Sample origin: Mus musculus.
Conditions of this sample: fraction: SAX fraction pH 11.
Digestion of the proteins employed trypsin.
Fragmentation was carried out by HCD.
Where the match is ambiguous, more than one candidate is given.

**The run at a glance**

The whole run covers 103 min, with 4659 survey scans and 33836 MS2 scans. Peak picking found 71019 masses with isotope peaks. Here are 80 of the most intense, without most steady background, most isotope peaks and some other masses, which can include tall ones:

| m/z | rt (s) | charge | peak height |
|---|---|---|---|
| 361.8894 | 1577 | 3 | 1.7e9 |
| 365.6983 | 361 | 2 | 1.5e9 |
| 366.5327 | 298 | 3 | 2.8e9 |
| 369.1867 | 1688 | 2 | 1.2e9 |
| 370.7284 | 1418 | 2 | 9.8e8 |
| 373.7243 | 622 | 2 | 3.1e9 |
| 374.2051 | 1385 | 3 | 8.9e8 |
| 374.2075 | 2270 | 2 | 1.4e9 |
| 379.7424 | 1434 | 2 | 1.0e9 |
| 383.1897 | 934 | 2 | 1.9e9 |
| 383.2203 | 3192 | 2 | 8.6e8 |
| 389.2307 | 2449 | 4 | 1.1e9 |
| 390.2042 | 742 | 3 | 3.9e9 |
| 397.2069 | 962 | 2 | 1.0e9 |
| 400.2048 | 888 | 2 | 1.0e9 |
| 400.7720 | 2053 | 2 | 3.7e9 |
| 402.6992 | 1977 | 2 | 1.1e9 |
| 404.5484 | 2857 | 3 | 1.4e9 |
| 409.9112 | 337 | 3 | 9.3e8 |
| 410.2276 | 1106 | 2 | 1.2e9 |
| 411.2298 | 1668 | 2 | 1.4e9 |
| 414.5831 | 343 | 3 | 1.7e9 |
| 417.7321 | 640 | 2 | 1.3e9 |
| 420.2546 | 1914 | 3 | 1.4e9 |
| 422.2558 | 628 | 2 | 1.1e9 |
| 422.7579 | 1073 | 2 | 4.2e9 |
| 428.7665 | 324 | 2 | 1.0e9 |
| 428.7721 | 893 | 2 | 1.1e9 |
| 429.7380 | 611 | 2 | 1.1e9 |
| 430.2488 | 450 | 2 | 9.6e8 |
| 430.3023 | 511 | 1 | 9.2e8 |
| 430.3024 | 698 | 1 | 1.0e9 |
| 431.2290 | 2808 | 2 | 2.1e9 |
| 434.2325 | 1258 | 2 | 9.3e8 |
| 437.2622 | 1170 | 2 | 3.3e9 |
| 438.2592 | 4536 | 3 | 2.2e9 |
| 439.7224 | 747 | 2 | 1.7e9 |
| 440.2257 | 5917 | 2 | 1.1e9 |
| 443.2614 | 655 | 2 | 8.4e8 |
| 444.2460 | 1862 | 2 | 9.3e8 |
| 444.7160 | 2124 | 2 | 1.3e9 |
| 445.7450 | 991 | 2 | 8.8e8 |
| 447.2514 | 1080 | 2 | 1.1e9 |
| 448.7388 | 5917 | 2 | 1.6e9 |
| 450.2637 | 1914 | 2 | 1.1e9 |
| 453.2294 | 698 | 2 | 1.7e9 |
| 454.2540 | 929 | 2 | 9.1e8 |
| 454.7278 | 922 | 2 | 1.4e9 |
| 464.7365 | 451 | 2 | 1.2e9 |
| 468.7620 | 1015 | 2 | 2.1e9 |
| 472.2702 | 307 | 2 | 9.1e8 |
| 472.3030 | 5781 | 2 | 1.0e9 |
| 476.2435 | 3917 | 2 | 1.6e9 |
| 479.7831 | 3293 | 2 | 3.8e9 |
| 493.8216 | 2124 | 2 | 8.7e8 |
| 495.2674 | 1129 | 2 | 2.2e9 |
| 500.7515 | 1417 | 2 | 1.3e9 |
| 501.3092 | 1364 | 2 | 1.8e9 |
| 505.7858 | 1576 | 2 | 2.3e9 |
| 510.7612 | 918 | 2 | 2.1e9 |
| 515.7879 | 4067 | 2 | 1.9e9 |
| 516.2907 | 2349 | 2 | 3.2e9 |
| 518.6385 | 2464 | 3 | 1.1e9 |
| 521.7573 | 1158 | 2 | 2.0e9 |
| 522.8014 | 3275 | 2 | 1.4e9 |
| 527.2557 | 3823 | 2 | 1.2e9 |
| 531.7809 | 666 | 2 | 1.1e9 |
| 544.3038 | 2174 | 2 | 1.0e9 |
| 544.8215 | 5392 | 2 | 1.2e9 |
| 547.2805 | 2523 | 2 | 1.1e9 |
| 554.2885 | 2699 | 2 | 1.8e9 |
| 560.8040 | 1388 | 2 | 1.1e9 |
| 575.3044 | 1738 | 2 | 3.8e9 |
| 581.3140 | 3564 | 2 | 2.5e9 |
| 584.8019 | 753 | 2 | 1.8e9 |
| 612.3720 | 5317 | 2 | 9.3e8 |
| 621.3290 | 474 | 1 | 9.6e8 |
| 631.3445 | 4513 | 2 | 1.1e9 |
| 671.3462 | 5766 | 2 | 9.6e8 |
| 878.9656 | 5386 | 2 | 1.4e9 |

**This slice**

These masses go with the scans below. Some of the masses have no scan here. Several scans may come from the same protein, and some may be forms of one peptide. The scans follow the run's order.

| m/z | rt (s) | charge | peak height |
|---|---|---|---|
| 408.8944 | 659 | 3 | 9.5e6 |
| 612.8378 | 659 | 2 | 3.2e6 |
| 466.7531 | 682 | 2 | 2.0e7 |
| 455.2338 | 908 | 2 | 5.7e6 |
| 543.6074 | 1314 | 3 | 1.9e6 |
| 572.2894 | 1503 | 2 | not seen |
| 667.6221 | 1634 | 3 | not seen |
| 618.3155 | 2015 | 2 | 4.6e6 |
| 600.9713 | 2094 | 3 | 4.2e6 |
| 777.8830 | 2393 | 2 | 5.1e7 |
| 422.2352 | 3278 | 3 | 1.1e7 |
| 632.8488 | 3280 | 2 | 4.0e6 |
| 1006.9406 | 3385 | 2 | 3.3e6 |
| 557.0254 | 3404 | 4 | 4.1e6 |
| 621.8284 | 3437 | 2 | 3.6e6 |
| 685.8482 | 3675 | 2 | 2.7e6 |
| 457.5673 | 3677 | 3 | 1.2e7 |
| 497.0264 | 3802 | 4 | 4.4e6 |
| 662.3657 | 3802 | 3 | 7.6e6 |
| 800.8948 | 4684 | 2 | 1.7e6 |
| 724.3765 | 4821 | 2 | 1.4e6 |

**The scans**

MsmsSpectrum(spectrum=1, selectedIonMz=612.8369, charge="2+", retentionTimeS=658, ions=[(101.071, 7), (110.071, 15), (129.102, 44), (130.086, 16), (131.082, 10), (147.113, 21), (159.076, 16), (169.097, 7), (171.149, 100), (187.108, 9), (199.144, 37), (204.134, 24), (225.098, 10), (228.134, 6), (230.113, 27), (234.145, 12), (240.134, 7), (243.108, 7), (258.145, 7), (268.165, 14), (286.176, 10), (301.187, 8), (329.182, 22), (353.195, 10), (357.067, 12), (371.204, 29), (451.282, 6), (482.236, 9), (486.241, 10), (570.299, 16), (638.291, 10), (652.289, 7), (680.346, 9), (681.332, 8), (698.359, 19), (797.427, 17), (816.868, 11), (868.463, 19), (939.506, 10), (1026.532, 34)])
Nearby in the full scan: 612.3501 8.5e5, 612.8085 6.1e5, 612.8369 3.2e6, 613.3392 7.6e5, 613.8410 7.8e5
Top candidate: VVSAAVQAQHSK 0.99
Protein: Rab3 GTPase-activating protein non-catalytic subunit (Rab3gap2, Q8BMG7)
Fragment ions:
147.113,y1
234.145,y2
371.204,y3
570.299,y5
698.359,y6
797.427,y7
868.463,y8
939.506,y9
1026.532,y10
199.144,b2
286.176,b3
129.102,y1-H2O
130.086,y1-NH3
353.195,y3-H2O
482.236,y4-NH3
680.346,y6-H2O
681.332,y6-NH3
268.165,b3-H2O
171.149,a2
131.082,SA-CO internal
159.076,SA internal
169.097,VS-H2O internal
187.108,VS internal
225.098,HS internal
228.134,VQ internal
230.113,SAA internal
240.134,VSA-H2O internal
258.145,VSA internal
329.182,VSAA internal
101.071,immonium Q
110.071,immonium H

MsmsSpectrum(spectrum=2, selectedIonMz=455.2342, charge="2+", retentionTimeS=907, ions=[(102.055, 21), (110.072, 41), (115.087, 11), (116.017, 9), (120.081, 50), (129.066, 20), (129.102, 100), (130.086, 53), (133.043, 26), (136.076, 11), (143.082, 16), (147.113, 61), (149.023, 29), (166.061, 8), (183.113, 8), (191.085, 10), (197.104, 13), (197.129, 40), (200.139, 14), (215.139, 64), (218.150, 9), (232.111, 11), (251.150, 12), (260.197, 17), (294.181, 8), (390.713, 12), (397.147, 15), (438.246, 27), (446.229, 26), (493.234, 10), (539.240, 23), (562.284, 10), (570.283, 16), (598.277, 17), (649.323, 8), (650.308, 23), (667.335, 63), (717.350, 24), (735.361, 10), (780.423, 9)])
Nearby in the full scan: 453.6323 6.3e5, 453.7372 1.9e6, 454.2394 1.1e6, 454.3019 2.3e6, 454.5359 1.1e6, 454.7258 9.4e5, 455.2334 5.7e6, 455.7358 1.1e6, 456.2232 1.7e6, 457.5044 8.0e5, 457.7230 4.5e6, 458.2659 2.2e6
Top candidate: EIGRC[+57.0215]FK 0.80
Protein: Transcription initiation factor IIB (Gtf2b, P62915), if the peptide is right
Fragment ions:
147.113,y1
294.181,y2
667.335,y5
780.423,y6
390.713,y6++
129.102,y1-H2O
130.086,y1-NH3
650.308,y5-NH3
438.246,b4-H2O
598.277,b5-H2O
102.055,a1
215.139,a2
446.229,precursor-H2O++
120.081,immonium F
133.043,immonium C(cam)

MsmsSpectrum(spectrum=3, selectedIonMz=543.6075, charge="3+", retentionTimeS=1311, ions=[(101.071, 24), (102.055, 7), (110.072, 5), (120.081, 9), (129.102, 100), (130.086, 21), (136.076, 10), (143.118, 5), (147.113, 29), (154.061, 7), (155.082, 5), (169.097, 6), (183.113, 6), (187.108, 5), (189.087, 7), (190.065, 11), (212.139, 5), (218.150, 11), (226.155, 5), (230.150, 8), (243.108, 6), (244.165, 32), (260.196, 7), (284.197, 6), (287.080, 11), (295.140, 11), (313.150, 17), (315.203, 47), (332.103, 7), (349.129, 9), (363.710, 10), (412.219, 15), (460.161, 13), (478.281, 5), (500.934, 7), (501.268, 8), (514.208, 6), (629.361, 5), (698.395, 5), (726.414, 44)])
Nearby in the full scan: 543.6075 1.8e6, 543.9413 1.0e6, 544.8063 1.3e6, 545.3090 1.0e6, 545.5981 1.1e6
Top candidate: [+57.0215]-C[+57.0215]NQVDTKPSQVPAK 0.75
Protein: UPAR/Ly6 domain-containing protein (1810065E05Rik, Q9D8K1), if the peptide is right
Fragment ions:
147.113,y1
218.150,y2
315.203,y3
629.361,y6
726.414,y7
363.710,y7++
478.281,y9++
332.103,b2
460.161,b3
129.102,y1-H2O
130.086,y1-NH3
190.065,a1
295.140,PSQ-H2O internal
313.150,PSQ internal
412.219,PSQV internal
101.071,immonium Q

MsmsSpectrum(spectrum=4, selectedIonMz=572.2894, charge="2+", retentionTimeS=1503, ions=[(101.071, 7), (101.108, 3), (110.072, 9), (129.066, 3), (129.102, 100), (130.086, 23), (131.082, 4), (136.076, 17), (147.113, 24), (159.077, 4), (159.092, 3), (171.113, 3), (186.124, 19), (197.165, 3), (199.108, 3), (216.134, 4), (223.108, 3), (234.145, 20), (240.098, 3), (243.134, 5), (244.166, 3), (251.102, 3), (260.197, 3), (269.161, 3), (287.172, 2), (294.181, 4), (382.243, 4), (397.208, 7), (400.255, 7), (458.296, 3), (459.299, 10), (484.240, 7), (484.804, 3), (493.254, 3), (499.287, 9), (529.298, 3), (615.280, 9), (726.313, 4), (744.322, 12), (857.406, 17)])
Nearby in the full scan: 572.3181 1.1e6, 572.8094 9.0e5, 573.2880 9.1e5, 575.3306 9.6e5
Top candidate: TGKLEMSYSK 0.99
Protein: UDP-N-acetylglucosamine--dolichyl-phosphate N-acetylglucosaminephosphotransferase (Dpagt1, P42867)
Fragment ions:
147.113,y1
234.145,y2
397.208,y3
484.240,y4
615.280,y5
744.322,y6
857.406,y7
493.254,y8++
159.077,b2
287.172,b3
400.255,b4
529.298,b5
129.102,y1-H2O
130.086,y1-NH3
216.134,y2-H2O
726.313,y6-H2O
269.161,b3-H2O
382.243,b4-H2O
131.082,a2
186.124,GK internal
223.108,SY-CO internal
243.134,LE internal
251.102,SY internal
101.108,immonium K
136.076,immonium Y

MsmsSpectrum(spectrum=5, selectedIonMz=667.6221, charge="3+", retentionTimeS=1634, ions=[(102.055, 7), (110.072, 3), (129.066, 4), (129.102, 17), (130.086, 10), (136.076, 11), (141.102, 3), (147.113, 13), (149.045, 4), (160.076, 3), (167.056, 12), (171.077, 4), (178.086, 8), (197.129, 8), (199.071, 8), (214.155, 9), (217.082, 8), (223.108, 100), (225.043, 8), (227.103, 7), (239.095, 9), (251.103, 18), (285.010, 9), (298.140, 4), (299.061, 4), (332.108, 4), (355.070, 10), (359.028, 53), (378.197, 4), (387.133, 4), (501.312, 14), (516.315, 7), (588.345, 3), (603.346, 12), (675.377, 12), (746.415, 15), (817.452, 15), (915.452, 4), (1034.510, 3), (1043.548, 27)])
Top candidate: SYESSEDC[+57.0215]PEAASSPTRK 0.90
Protein: RNA demethylase ALKBH5 (Alkbh5, Q3TSG4)
Fragment ions:
147.113,y1
501.312,y4
588.345,y5
675.377,y6
746.415,y7
817.452,y8
1043.548,y10
251.103,b2
129.102,y1-H2O
130.086,y1-NH3
223.108,a2
199.071,ES-H2O internal
217.082,ES internal
227.103,PE internal
298.140,PEA internal
332.108,SED internal
387.133,C[+57.0215]PE internal
102.055,immonium E
136.076,immonium Y

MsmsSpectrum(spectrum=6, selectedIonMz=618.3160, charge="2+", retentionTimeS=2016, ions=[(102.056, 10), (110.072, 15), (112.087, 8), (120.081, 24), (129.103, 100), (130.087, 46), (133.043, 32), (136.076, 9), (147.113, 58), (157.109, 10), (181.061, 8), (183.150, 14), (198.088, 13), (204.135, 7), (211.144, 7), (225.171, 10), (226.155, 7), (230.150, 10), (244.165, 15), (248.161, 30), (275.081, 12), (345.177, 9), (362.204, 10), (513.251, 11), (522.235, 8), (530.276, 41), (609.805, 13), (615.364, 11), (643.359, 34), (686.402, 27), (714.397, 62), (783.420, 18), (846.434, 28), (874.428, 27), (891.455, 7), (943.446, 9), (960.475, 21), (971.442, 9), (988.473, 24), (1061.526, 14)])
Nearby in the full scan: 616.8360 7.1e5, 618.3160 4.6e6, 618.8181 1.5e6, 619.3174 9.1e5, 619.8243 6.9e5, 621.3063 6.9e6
Top candidate: RLMELAC[+57.0215]NTK 0.99
Protein: Rab GTPase-activating protein 1 (Rabgap1, A2AWA9)
Fragment ions:
147.113,y1
248.161,y2
362.204,y3
522.235,y4
530.276,b4
643.359,b5
714.397,b6
874.428,b7
988.473,b8
129.103,y1-H2O
130.087,y1-NH3
230.150,y2-H2O
345.177,y3-NH3
513.251,b4-NH3
971.442,b8-NH3
615.364,a5
686.402,a6
846.434,a7
960.475,a8
609.805,precursor-NH3++
275.081,C[+57.0215]N internal
102.056,immonium E
112.087,immonium R-NH3
133.043,immonium C(cam)

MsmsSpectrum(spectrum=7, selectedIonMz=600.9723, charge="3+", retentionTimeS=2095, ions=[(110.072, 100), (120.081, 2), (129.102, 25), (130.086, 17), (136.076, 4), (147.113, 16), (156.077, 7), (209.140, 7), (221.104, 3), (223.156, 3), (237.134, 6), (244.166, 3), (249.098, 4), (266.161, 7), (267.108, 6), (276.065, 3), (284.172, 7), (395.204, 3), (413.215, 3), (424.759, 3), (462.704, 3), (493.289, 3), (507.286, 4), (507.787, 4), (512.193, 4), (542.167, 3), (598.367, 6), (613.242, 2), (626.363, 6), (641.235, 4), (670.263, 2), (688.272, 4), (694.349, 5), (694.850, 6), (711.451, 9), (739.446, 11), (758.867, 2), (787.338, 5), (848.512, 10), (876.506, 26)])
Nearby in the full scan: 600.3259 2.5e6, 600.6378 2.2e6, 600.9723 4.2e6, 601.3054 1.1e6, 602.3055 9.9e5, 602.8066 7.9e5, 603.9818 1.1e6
Top candidate: LADRGIIHHVC[+57.0215]DEHK as its M+1 isotope 0.99
Protein: DEP domain-containing mTOR-interacting protein (Deptor, Q570Y9)
Fragment ions:
147.113,y1
284.172,y2
413.215,y3
688.272,y5
787.338,y6
462.704,y7++
626.363,b6
739.446,b7
876.506,b8
507.286,b9++
694.349,b12++
758.867,b13++
129.102,y1-H2O
130.086,y1-NH3
266.161,y2-H2O
395.204,y3-H2O
670.263,y5-H2O
598.367,a6
711.451,a7
848.512,a8
209.140,HV-CO internal
237.134,HV internal
249.098,EH-H2O internal
267.108,EH internal
276.065,C[+57.0215]D internal
512.193,HVC[+57.0215]D internal
542.167,C[+57.0215]DEH internal
110.072,immonium H
507.787,b9++ 13C
694.850,b12++ 13C

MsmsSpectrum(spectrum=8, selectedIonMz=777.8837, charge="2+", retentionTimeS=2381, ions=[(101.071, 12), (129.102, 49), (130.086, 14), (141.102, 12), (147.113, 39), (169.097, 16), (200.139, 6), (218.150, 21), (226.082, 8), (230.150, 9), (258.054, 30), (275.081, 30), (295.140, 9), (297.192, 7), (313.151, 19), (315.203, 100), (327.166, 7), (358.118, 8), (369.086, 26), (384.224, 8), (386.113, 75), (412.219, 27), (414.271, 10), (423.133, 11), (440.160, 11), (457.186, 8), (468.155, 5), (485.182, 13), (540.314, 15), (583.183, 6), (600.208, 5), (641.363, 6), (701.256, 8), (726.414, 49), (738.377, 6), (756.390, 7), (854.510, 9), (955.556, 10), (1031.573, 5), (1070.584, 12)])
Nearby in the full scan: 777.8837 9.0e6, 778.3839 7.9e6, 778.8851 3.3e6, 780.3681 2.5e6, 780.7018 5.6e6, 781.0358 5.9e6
Top candidate: C[+57.0215]NQ[-17.0265]VDTKPSQVPAK 0.70; alternatively C[+57.0215]N[-17.0265]QVDTKPSQVPAK 0.05
Too few site-determining ions to place the modification firmly.
Protein: UPAR/Ly6 domain-containing protein (1810065E05Rik, Q9D8K1), if the peptide is right
Fragment ions, assuming the first:
147.113,y1
218.150,y2
315.203,y3
414.271,y4
726.414,y7
854.510,y8
955.556,y9
1070.584,y10
275.081,b2
386.113,b3
485.182,b4
600.208,b5
701.256,b6
129.102,y1-H2O
130.086,y1-NH3
200.139,y2-H2O
297.192,y3-H2O
258.054,b2-NH3
369.086,b3-NH3
468.155,b4-NH3
583.183,b5-NH3
358.118,a3
457.186,a4
141.102,PA-CO internal
169.097,PA internal
226.082,NQ[-17.0265] internal
230.150,TK internal
295.140,PSQ-H2O internal
313.151,PSQ internal
412.219,PSQV internal
101.071,immonium Q

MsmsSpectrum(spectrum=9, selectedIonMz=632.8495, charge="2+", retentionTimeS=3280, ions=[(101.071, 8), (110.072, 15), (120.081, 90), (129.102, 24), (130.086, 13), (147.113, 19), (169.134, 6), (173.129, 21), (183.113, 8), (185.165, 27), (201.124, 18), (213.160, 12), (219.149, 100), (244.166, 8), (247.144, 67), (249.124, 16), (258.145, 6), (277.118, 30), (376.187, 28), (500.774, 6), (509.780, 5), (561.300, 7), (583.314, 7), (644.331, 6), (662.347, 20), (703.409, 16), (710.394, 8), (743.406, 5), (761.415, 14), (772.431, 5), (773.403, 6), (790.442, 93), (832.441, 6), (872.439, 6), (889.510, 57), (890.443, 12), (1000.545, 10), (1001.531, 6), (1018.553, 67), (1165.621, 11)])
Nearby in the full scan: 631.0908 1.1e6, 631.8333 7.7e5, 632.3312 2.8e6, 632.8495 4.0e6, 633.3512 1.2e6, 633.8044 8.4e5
Top candidate: VFEVSASRLEK 0.99
Protein: Leucine--tRNA ligase, cytoplasmic (Lars1, Q8BMJ2)
Fragment ions:
147.113,y1
703.409,y6
790.442,y7
889.510,y8
1018.553,y9
509.780,y9++
1165.621,y10
583.314,y10++
247.144,b2
376.187,b3
129.102,y1-H2O
130.086,y1-NH3
258.145,y2-H2O
772.431,y7-H2O
1000.545,y9-H2O
1001.531,y9-NH3
500.774,y9-H2O++
219.149,a2
249.124,FE-CO internal
277.118,FE internal
120.081,immonium F

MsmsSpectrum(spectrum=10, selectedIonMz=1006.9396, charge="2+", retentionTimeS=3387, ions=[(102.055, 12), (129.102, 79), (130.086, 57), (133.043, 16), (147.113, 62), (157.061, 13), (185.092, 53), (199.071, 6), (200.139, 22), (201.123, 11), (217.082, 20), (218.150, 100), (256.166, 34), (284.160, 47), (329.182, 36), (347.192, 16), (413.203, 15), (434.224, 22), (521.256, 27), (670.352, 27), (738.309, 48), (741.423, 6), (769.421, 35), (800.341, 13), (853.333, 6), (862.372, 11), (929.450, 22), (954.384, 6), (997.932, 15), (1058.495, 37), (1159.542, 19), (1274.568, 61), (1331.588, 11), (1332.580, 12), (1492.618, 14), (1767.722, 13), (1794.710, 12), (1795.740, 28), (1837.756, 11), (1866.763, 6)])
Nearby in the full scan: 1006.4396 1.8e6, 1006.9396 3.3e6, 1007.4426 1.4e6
Top candidate: [+43.0058]-AAVETRVC[+57.0215]ETDGC[+57.0215]SSEAK 0.75
Protein: Methionine aminopeptidase 1 (Metap1, Q8BP48), if the peptide is right
Fragment ions:
147.113,y1
218.150,y2
347.192,y3
434.224,y4
521.256,y5
738.309,y7
853.333,y8
954.384,y9
800.341,y14++
1332.580,b12
1492.618,b13
1866.763,b17
129.102,y1-H2O
130.086,y1-NH3
200.139,y2-H2O
201.123,y2-NH3
329.182,y3-H2O
997.932,precursor-H2O++
199.071,TD-H2O internal
217.082,TD internal
102.055,immonium E
133.043,immonium C(cam)

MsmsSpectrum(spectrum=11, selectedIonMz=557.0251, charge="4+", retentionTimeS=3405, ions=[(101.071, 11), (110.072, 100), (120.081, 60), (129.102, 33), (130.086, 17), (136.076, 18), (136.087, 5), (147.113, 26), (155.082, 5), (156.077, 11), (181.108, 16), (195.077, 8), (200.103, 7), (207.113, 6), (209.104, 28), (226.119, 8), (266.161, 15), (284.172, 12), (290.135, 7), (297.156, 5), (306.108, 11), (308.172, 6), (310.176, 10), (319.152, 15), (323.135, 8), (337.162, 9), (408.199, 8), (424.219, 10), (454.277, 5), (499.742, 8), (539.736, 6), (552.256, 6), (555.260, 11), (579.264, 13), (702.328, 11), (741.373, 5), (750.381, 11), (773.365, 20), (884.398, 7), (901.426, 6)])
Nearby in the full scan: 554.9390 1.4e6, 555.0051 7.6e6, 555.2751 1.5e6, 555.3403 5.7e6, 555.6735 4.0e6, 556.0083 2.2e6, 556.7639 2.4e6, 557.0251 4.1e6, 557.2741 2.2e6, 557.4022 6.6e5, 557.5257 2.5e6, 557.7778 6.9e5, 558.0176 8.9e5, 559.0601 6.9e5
Top candidate: HAQANGFSVVRSYC[+57.0215]GHGIHK 0.90
Protein: Methionine aminopeptidase 1 (Metap1, Q8BP48)
Fragment ions:
147.113,y1
284.172,y2
454.277,y4
750.381,y13++
209.104,b2
337.162,b3
408.199,b4
579.264,b6
290.135,b6++
129.102,y1-H2O
130.086,y1-NH3
266.161,y2-H2O
741.373,y13-H2O++
319.152,b3-H2O
181.108,a2
200.103,AQ internal
308.172,HGI internal
101.071,immonium Q
110.072,immonium H
120.081,immonium F
136.076,immonium Y

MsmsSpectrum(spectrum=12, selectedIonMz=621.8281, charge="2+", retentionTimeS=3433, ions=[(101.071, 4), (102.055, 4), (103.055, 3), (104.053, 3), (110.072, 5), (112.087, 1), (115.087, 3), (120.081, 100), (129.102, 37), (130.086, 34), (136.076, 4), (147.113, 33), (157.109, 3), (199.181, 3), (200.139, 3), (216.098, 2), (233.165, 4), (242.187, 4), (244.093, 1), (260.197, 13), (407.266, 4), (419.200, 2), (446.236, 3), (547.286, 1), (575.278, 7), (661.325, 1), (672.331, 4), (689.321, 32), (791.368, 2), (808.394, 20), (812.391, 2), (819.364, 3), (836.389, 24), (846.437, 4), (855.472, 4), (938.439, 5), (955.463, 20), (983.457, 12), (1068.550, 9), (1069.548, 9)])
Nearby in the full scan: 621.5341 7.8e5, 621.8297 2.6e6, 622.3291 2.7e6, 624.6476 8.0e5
Top candidate: RSTTENFFLK 0.99
Protein: Rab GTPase-activating protein 1 (Rabgap1, A2AWA9)
Fragment ions:
147.113,y1
260.197,y2
407.266,y3
446.236,b4
575.278,b5
689.321,b6
836.389,b7
983.457,b8
129.102,y1-H2O
130.086,y1-NH3
242.187,y2-H2O
819.364,b7-NH3
547.286,a5
661.325,a6
808.394,a7
955.463,a8
216.098,EN-CO internal
244.093,EN internal
102.055,immonium E
112.087,immonium R-NH3
120.081,immonium F

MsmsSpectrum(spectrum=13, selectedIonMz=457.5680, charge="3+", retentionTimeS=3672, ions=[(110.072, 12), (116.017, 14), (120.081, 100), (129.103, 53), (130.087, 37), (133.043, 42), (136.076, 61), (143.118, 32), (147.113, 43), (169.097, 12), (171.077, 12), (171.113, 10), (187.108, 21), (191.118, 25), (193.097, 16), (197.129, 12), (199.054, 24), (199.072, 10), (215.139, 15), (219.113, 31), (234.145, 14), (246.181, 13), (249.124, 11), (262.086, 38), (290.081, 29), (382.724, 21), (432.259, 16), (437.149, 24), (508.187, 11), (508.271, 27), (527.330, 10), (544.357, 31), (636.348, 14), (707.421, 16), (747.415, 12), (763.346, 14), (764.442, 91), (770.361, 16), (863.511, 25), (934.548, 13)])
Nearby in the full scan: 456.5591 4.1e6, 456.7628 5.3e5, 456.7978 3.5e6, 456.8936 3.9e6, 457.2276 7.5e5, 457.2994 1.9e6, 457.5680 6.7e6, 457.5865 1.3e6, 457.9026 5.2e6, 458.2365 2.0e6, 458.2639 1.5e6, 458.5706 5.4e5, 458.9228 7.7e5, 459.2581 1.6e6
Top candidate: C[+57.0215]EFAVGYQRLK 0.99
Protein: Leucine--tRNA ligase, cytoplasmic (Lars1, Q8BMJ2)
Fragment ions:
147.113,y1
544.357,y4
707.421,y5
764.442,y6
382.724,y6++
863.511,y7
432.259,y7++
934.548,y8
290.081,b2
437.149,b3
508.187,b4
129.103,y1-H2O
130.087,y1-NH3
527.330,y4-NH3
747.415,y6-NH3
133.043,a1
262.086,a2
143.118,AV-CO internal
171.113,AV internal
191.118,FA-CO internal
219.113,FA internal
120.081,immonium F
136.076,immonium Y

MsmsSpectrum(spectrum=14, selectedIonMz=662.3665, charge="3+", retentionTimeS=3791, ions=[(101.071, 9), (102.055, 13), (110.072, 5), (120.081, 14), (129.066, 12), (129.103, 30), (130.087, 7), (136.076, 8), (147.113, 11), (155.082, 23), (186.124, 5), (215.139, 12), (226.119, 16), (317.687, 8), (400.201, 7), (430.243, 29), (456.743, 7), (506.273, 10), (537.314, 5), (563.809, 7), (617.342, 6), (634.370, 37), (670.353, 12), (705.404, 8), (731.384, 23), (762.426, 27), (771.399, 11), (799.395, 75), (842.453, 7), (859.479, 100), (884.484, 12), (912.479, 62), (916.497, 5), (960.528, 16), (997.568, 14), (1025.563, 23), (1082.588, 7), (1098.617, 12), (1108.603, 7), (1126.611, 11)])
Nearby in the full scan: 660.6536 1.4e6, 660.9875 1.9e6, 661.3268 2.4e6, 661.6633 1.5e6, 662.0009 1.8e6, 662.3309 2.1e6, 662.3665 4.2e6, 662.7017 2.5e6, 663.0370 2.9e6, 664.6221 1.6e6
Top candidate: RPVTSEELLTPGAPYARK 0.99
Protein: DEP domain-containing mTOR-interacting protein (Deptor, Q570Y9)
Fragment ions:
147.113,y1
537.314,y4
634.370,y5
317.687,y5++
705.404,y6
762.426,y7
859.479,y8
430.243,y8++
960.528,y9
670.353,b6
799.395,b7
400.201,b7++
912.479,b8
456.743,b8++
1025.563,b9
1126.611,b10
563.809,b10++
129.103,y1-H2O
130.087,y1-NH3
617.342,y5-NH3
842.453,y8-NH3
1108.603,b10-H2O
771.399,a7
884.484,a8
997.568,a9
1098.617,a10
101.071,GA-CO internal
129.066,GA internal
155.082,PG internal
215.139,LT internal
226.119,PGA internal
102.055,immonium E
136.076,immonium Y

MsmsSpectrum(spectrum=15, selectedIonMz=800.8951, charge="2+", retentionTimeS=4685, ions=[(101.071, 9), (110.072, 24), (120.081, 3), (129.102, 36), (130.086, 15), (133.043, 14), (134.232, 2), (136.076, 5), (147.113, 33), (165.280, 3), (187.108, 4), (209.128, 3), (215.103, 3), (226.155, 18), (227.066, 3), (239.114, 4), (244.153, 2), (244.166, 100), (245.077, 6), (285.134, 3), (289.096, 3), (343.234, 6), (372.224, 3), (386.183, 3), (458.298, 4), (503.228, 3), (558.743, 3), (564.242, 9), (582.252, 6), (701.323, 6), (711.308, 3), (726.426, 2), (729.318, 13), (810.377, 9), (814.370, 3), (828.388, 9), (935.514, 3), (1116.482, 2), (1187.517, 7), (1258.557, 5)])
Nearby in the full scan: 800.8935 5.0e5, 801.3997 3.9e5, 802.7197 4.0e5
Top candidate: EDVTHFVC[+57.0215]QAAVPK 0.99
Protein: AP-1 complex subunit gamma-like 2 (Ap1g2, O88512)
Fragment ions:
147.113,y1
244.166,y2
343.234,y3
245.077,b2
582.252,b5
729.318,b6
828.388,b7
1116.482,b9
558.743,b9++
1187.517,b10
1258.557,b11
129.102,y1-H2O
130.086,y1-NH3
226.155,y2-H2O
227.066,b2-H2O
564.242,b5-H2O
711.308,b6-H2O
810.377,b7-H2O
701.323,a6
187.108,DV-CO internal
215.103,DV internal
239.114,TH internal
285.134,HF internal
289.096,C[+57.0215]Q internal
386.183,THF internal
101.071,immonium Q
110.072,immonium H
120.081,immonium F
133.043,immonium C(cam)

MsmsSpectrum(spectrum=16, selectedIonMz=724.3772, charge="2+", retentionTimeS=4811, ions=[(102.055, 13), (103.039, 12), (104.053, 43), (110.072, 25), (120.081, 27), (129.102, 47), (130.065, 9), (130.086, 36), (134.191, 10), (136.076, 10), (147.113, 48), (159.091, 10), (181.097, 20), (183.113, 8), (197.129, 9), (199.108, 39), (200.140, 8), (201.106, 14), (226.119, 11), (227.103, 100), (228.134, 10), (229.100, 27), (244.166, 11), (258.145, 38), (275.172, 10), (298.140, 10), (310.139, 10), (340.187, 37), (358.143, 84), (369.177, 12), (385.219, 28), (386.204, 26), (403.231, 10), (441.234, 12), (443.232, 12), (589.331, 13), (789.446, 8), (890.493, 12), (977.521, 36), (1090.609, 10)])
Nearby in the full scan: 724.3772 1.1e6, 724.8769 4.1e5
Top candidate: MPELSTSLSVQQK 0.99
Protein: UPAR/Ly6 domain-containing protein (1810065E05Rik, Q9D8K1)
Fragment ions:
147.113,y1
275.172,y2
403.231,y3
589.331,y5
789.446,y7
890.493,y8
977.521,y9
1090.609,y10
229.100,b2
358.143,b3
129.102,y1-H2O
130.086,y1-NH3
258.145,y2-NH3
385.219,y3-H2O
386.204,y3-NH3
201.106,a2
199.108,PE-CO internal
200.140,VQ-CO internal
227.103,PE internal
228.134,VQ internal
340.187,PEL internal
102.055,immonium E
104.053,immonium M

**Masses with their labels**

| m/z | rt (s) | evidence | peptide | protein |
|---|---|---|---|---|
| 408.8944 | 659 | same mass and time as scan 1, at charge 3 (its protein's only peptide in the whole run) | VVSAAVQAQHSK | Rab3gap2 (rests on one peptide) |
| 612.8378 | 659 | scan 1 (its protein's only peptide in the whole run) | VVSAAVQAQHSK | Rab3gap2 (rests on one peptide) |
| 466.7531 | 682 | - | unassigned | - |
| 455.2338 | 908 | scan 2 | EIGRC[+57.0215]FK (uncertain) | Gtf2b, if the peptide is right |
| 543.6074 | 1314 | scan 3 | [+57.0215]-C[+57.0215]NQVDTKPSQVPAK (uncertain) | UPAR/Ly6 domain-containing protein (Q9D8K1), if the peptide is right |
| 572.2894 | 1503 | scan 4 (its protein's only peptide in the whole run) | TGKLEMSYSK | Dpagt1 (rests on one peptide) |
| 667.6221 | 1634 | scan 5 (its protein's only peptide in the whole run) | SYESSEDC[+57.0215]PEAASSPTRK | Alkbh5 (rests on one peptide) |
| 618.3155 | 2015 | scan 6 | RLMELAC[+57.0215]NTK | Rabgap1 |
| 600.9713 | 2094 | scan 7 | LADRGIIHHVC[+57.0215]DEHK as its M+1 isotope | Deptor |
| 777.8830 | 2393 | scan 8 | C[+57.0215]NQ[-17.0265]VDTKPSQVPAK (uncertain) | UPAR/Ly6 domain-containing protein (Q9D8K1), if the peptide is right |
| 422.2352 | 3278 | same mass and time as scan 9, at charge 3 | VFEVSASRLEK | Lars1 |
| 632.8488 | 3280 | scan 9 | VFEVSASRLEK | Lars1 |
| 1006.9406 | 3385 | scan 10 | [+43.0058]-AAVETRVC[+57.0215]ETDGC[+57.0215]SSEAK (uncertain) | Metap1, if the peptide is right |
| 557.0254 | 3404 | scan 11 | HAQANGFSVVRSYC[+57.0215]GHGIHK | Metap1 |
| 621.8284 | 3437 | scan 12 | RSTTENFFLK | Rabgap1 |
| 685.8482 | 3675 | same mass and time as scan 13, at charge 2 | C[+57.0215]EFAVGYQRLK | Lars1 |
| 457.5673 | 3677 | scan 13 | C[+57.0215]EFAVGYQRLK | Lars1 |
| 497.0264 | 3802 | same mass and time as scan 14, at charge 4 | RPVTSEELLTPGAPYARK | Deptor |
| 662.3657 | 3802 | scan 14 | RPVTSEELLTPGAPYARK | Deptor |
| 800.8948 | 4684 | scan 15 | EDVTHFVC[+57.0215]QAAVPK | Ap1g2 |
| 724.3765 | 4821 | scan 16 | MPELSTSLSVQQK | UPAR/Ly6 domain-containing protein (Q9D8K1) |

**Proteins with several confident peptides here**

- Scans 6 and 12: 2 peptides of Rab GTPase-activating protein 1 (Rabgap1, A2AWA9). These scans cover residues 441-450 and 794-803 of its 1064 residues.
- Scans 7 and 14: 2 peptides of DEP domain-containing mTOR-interacting protein (Deptor, Q570Y9). These scans cover residues 92-106 and 312-329 of its 409 residues.
- Scans 9 and 13: 2 peptides of Leucine--tRNA ligase, cytoplasmic (Lars1, Q8BMJ2). These scans cover residues 29-39 and 72-82 of its 1178 residues.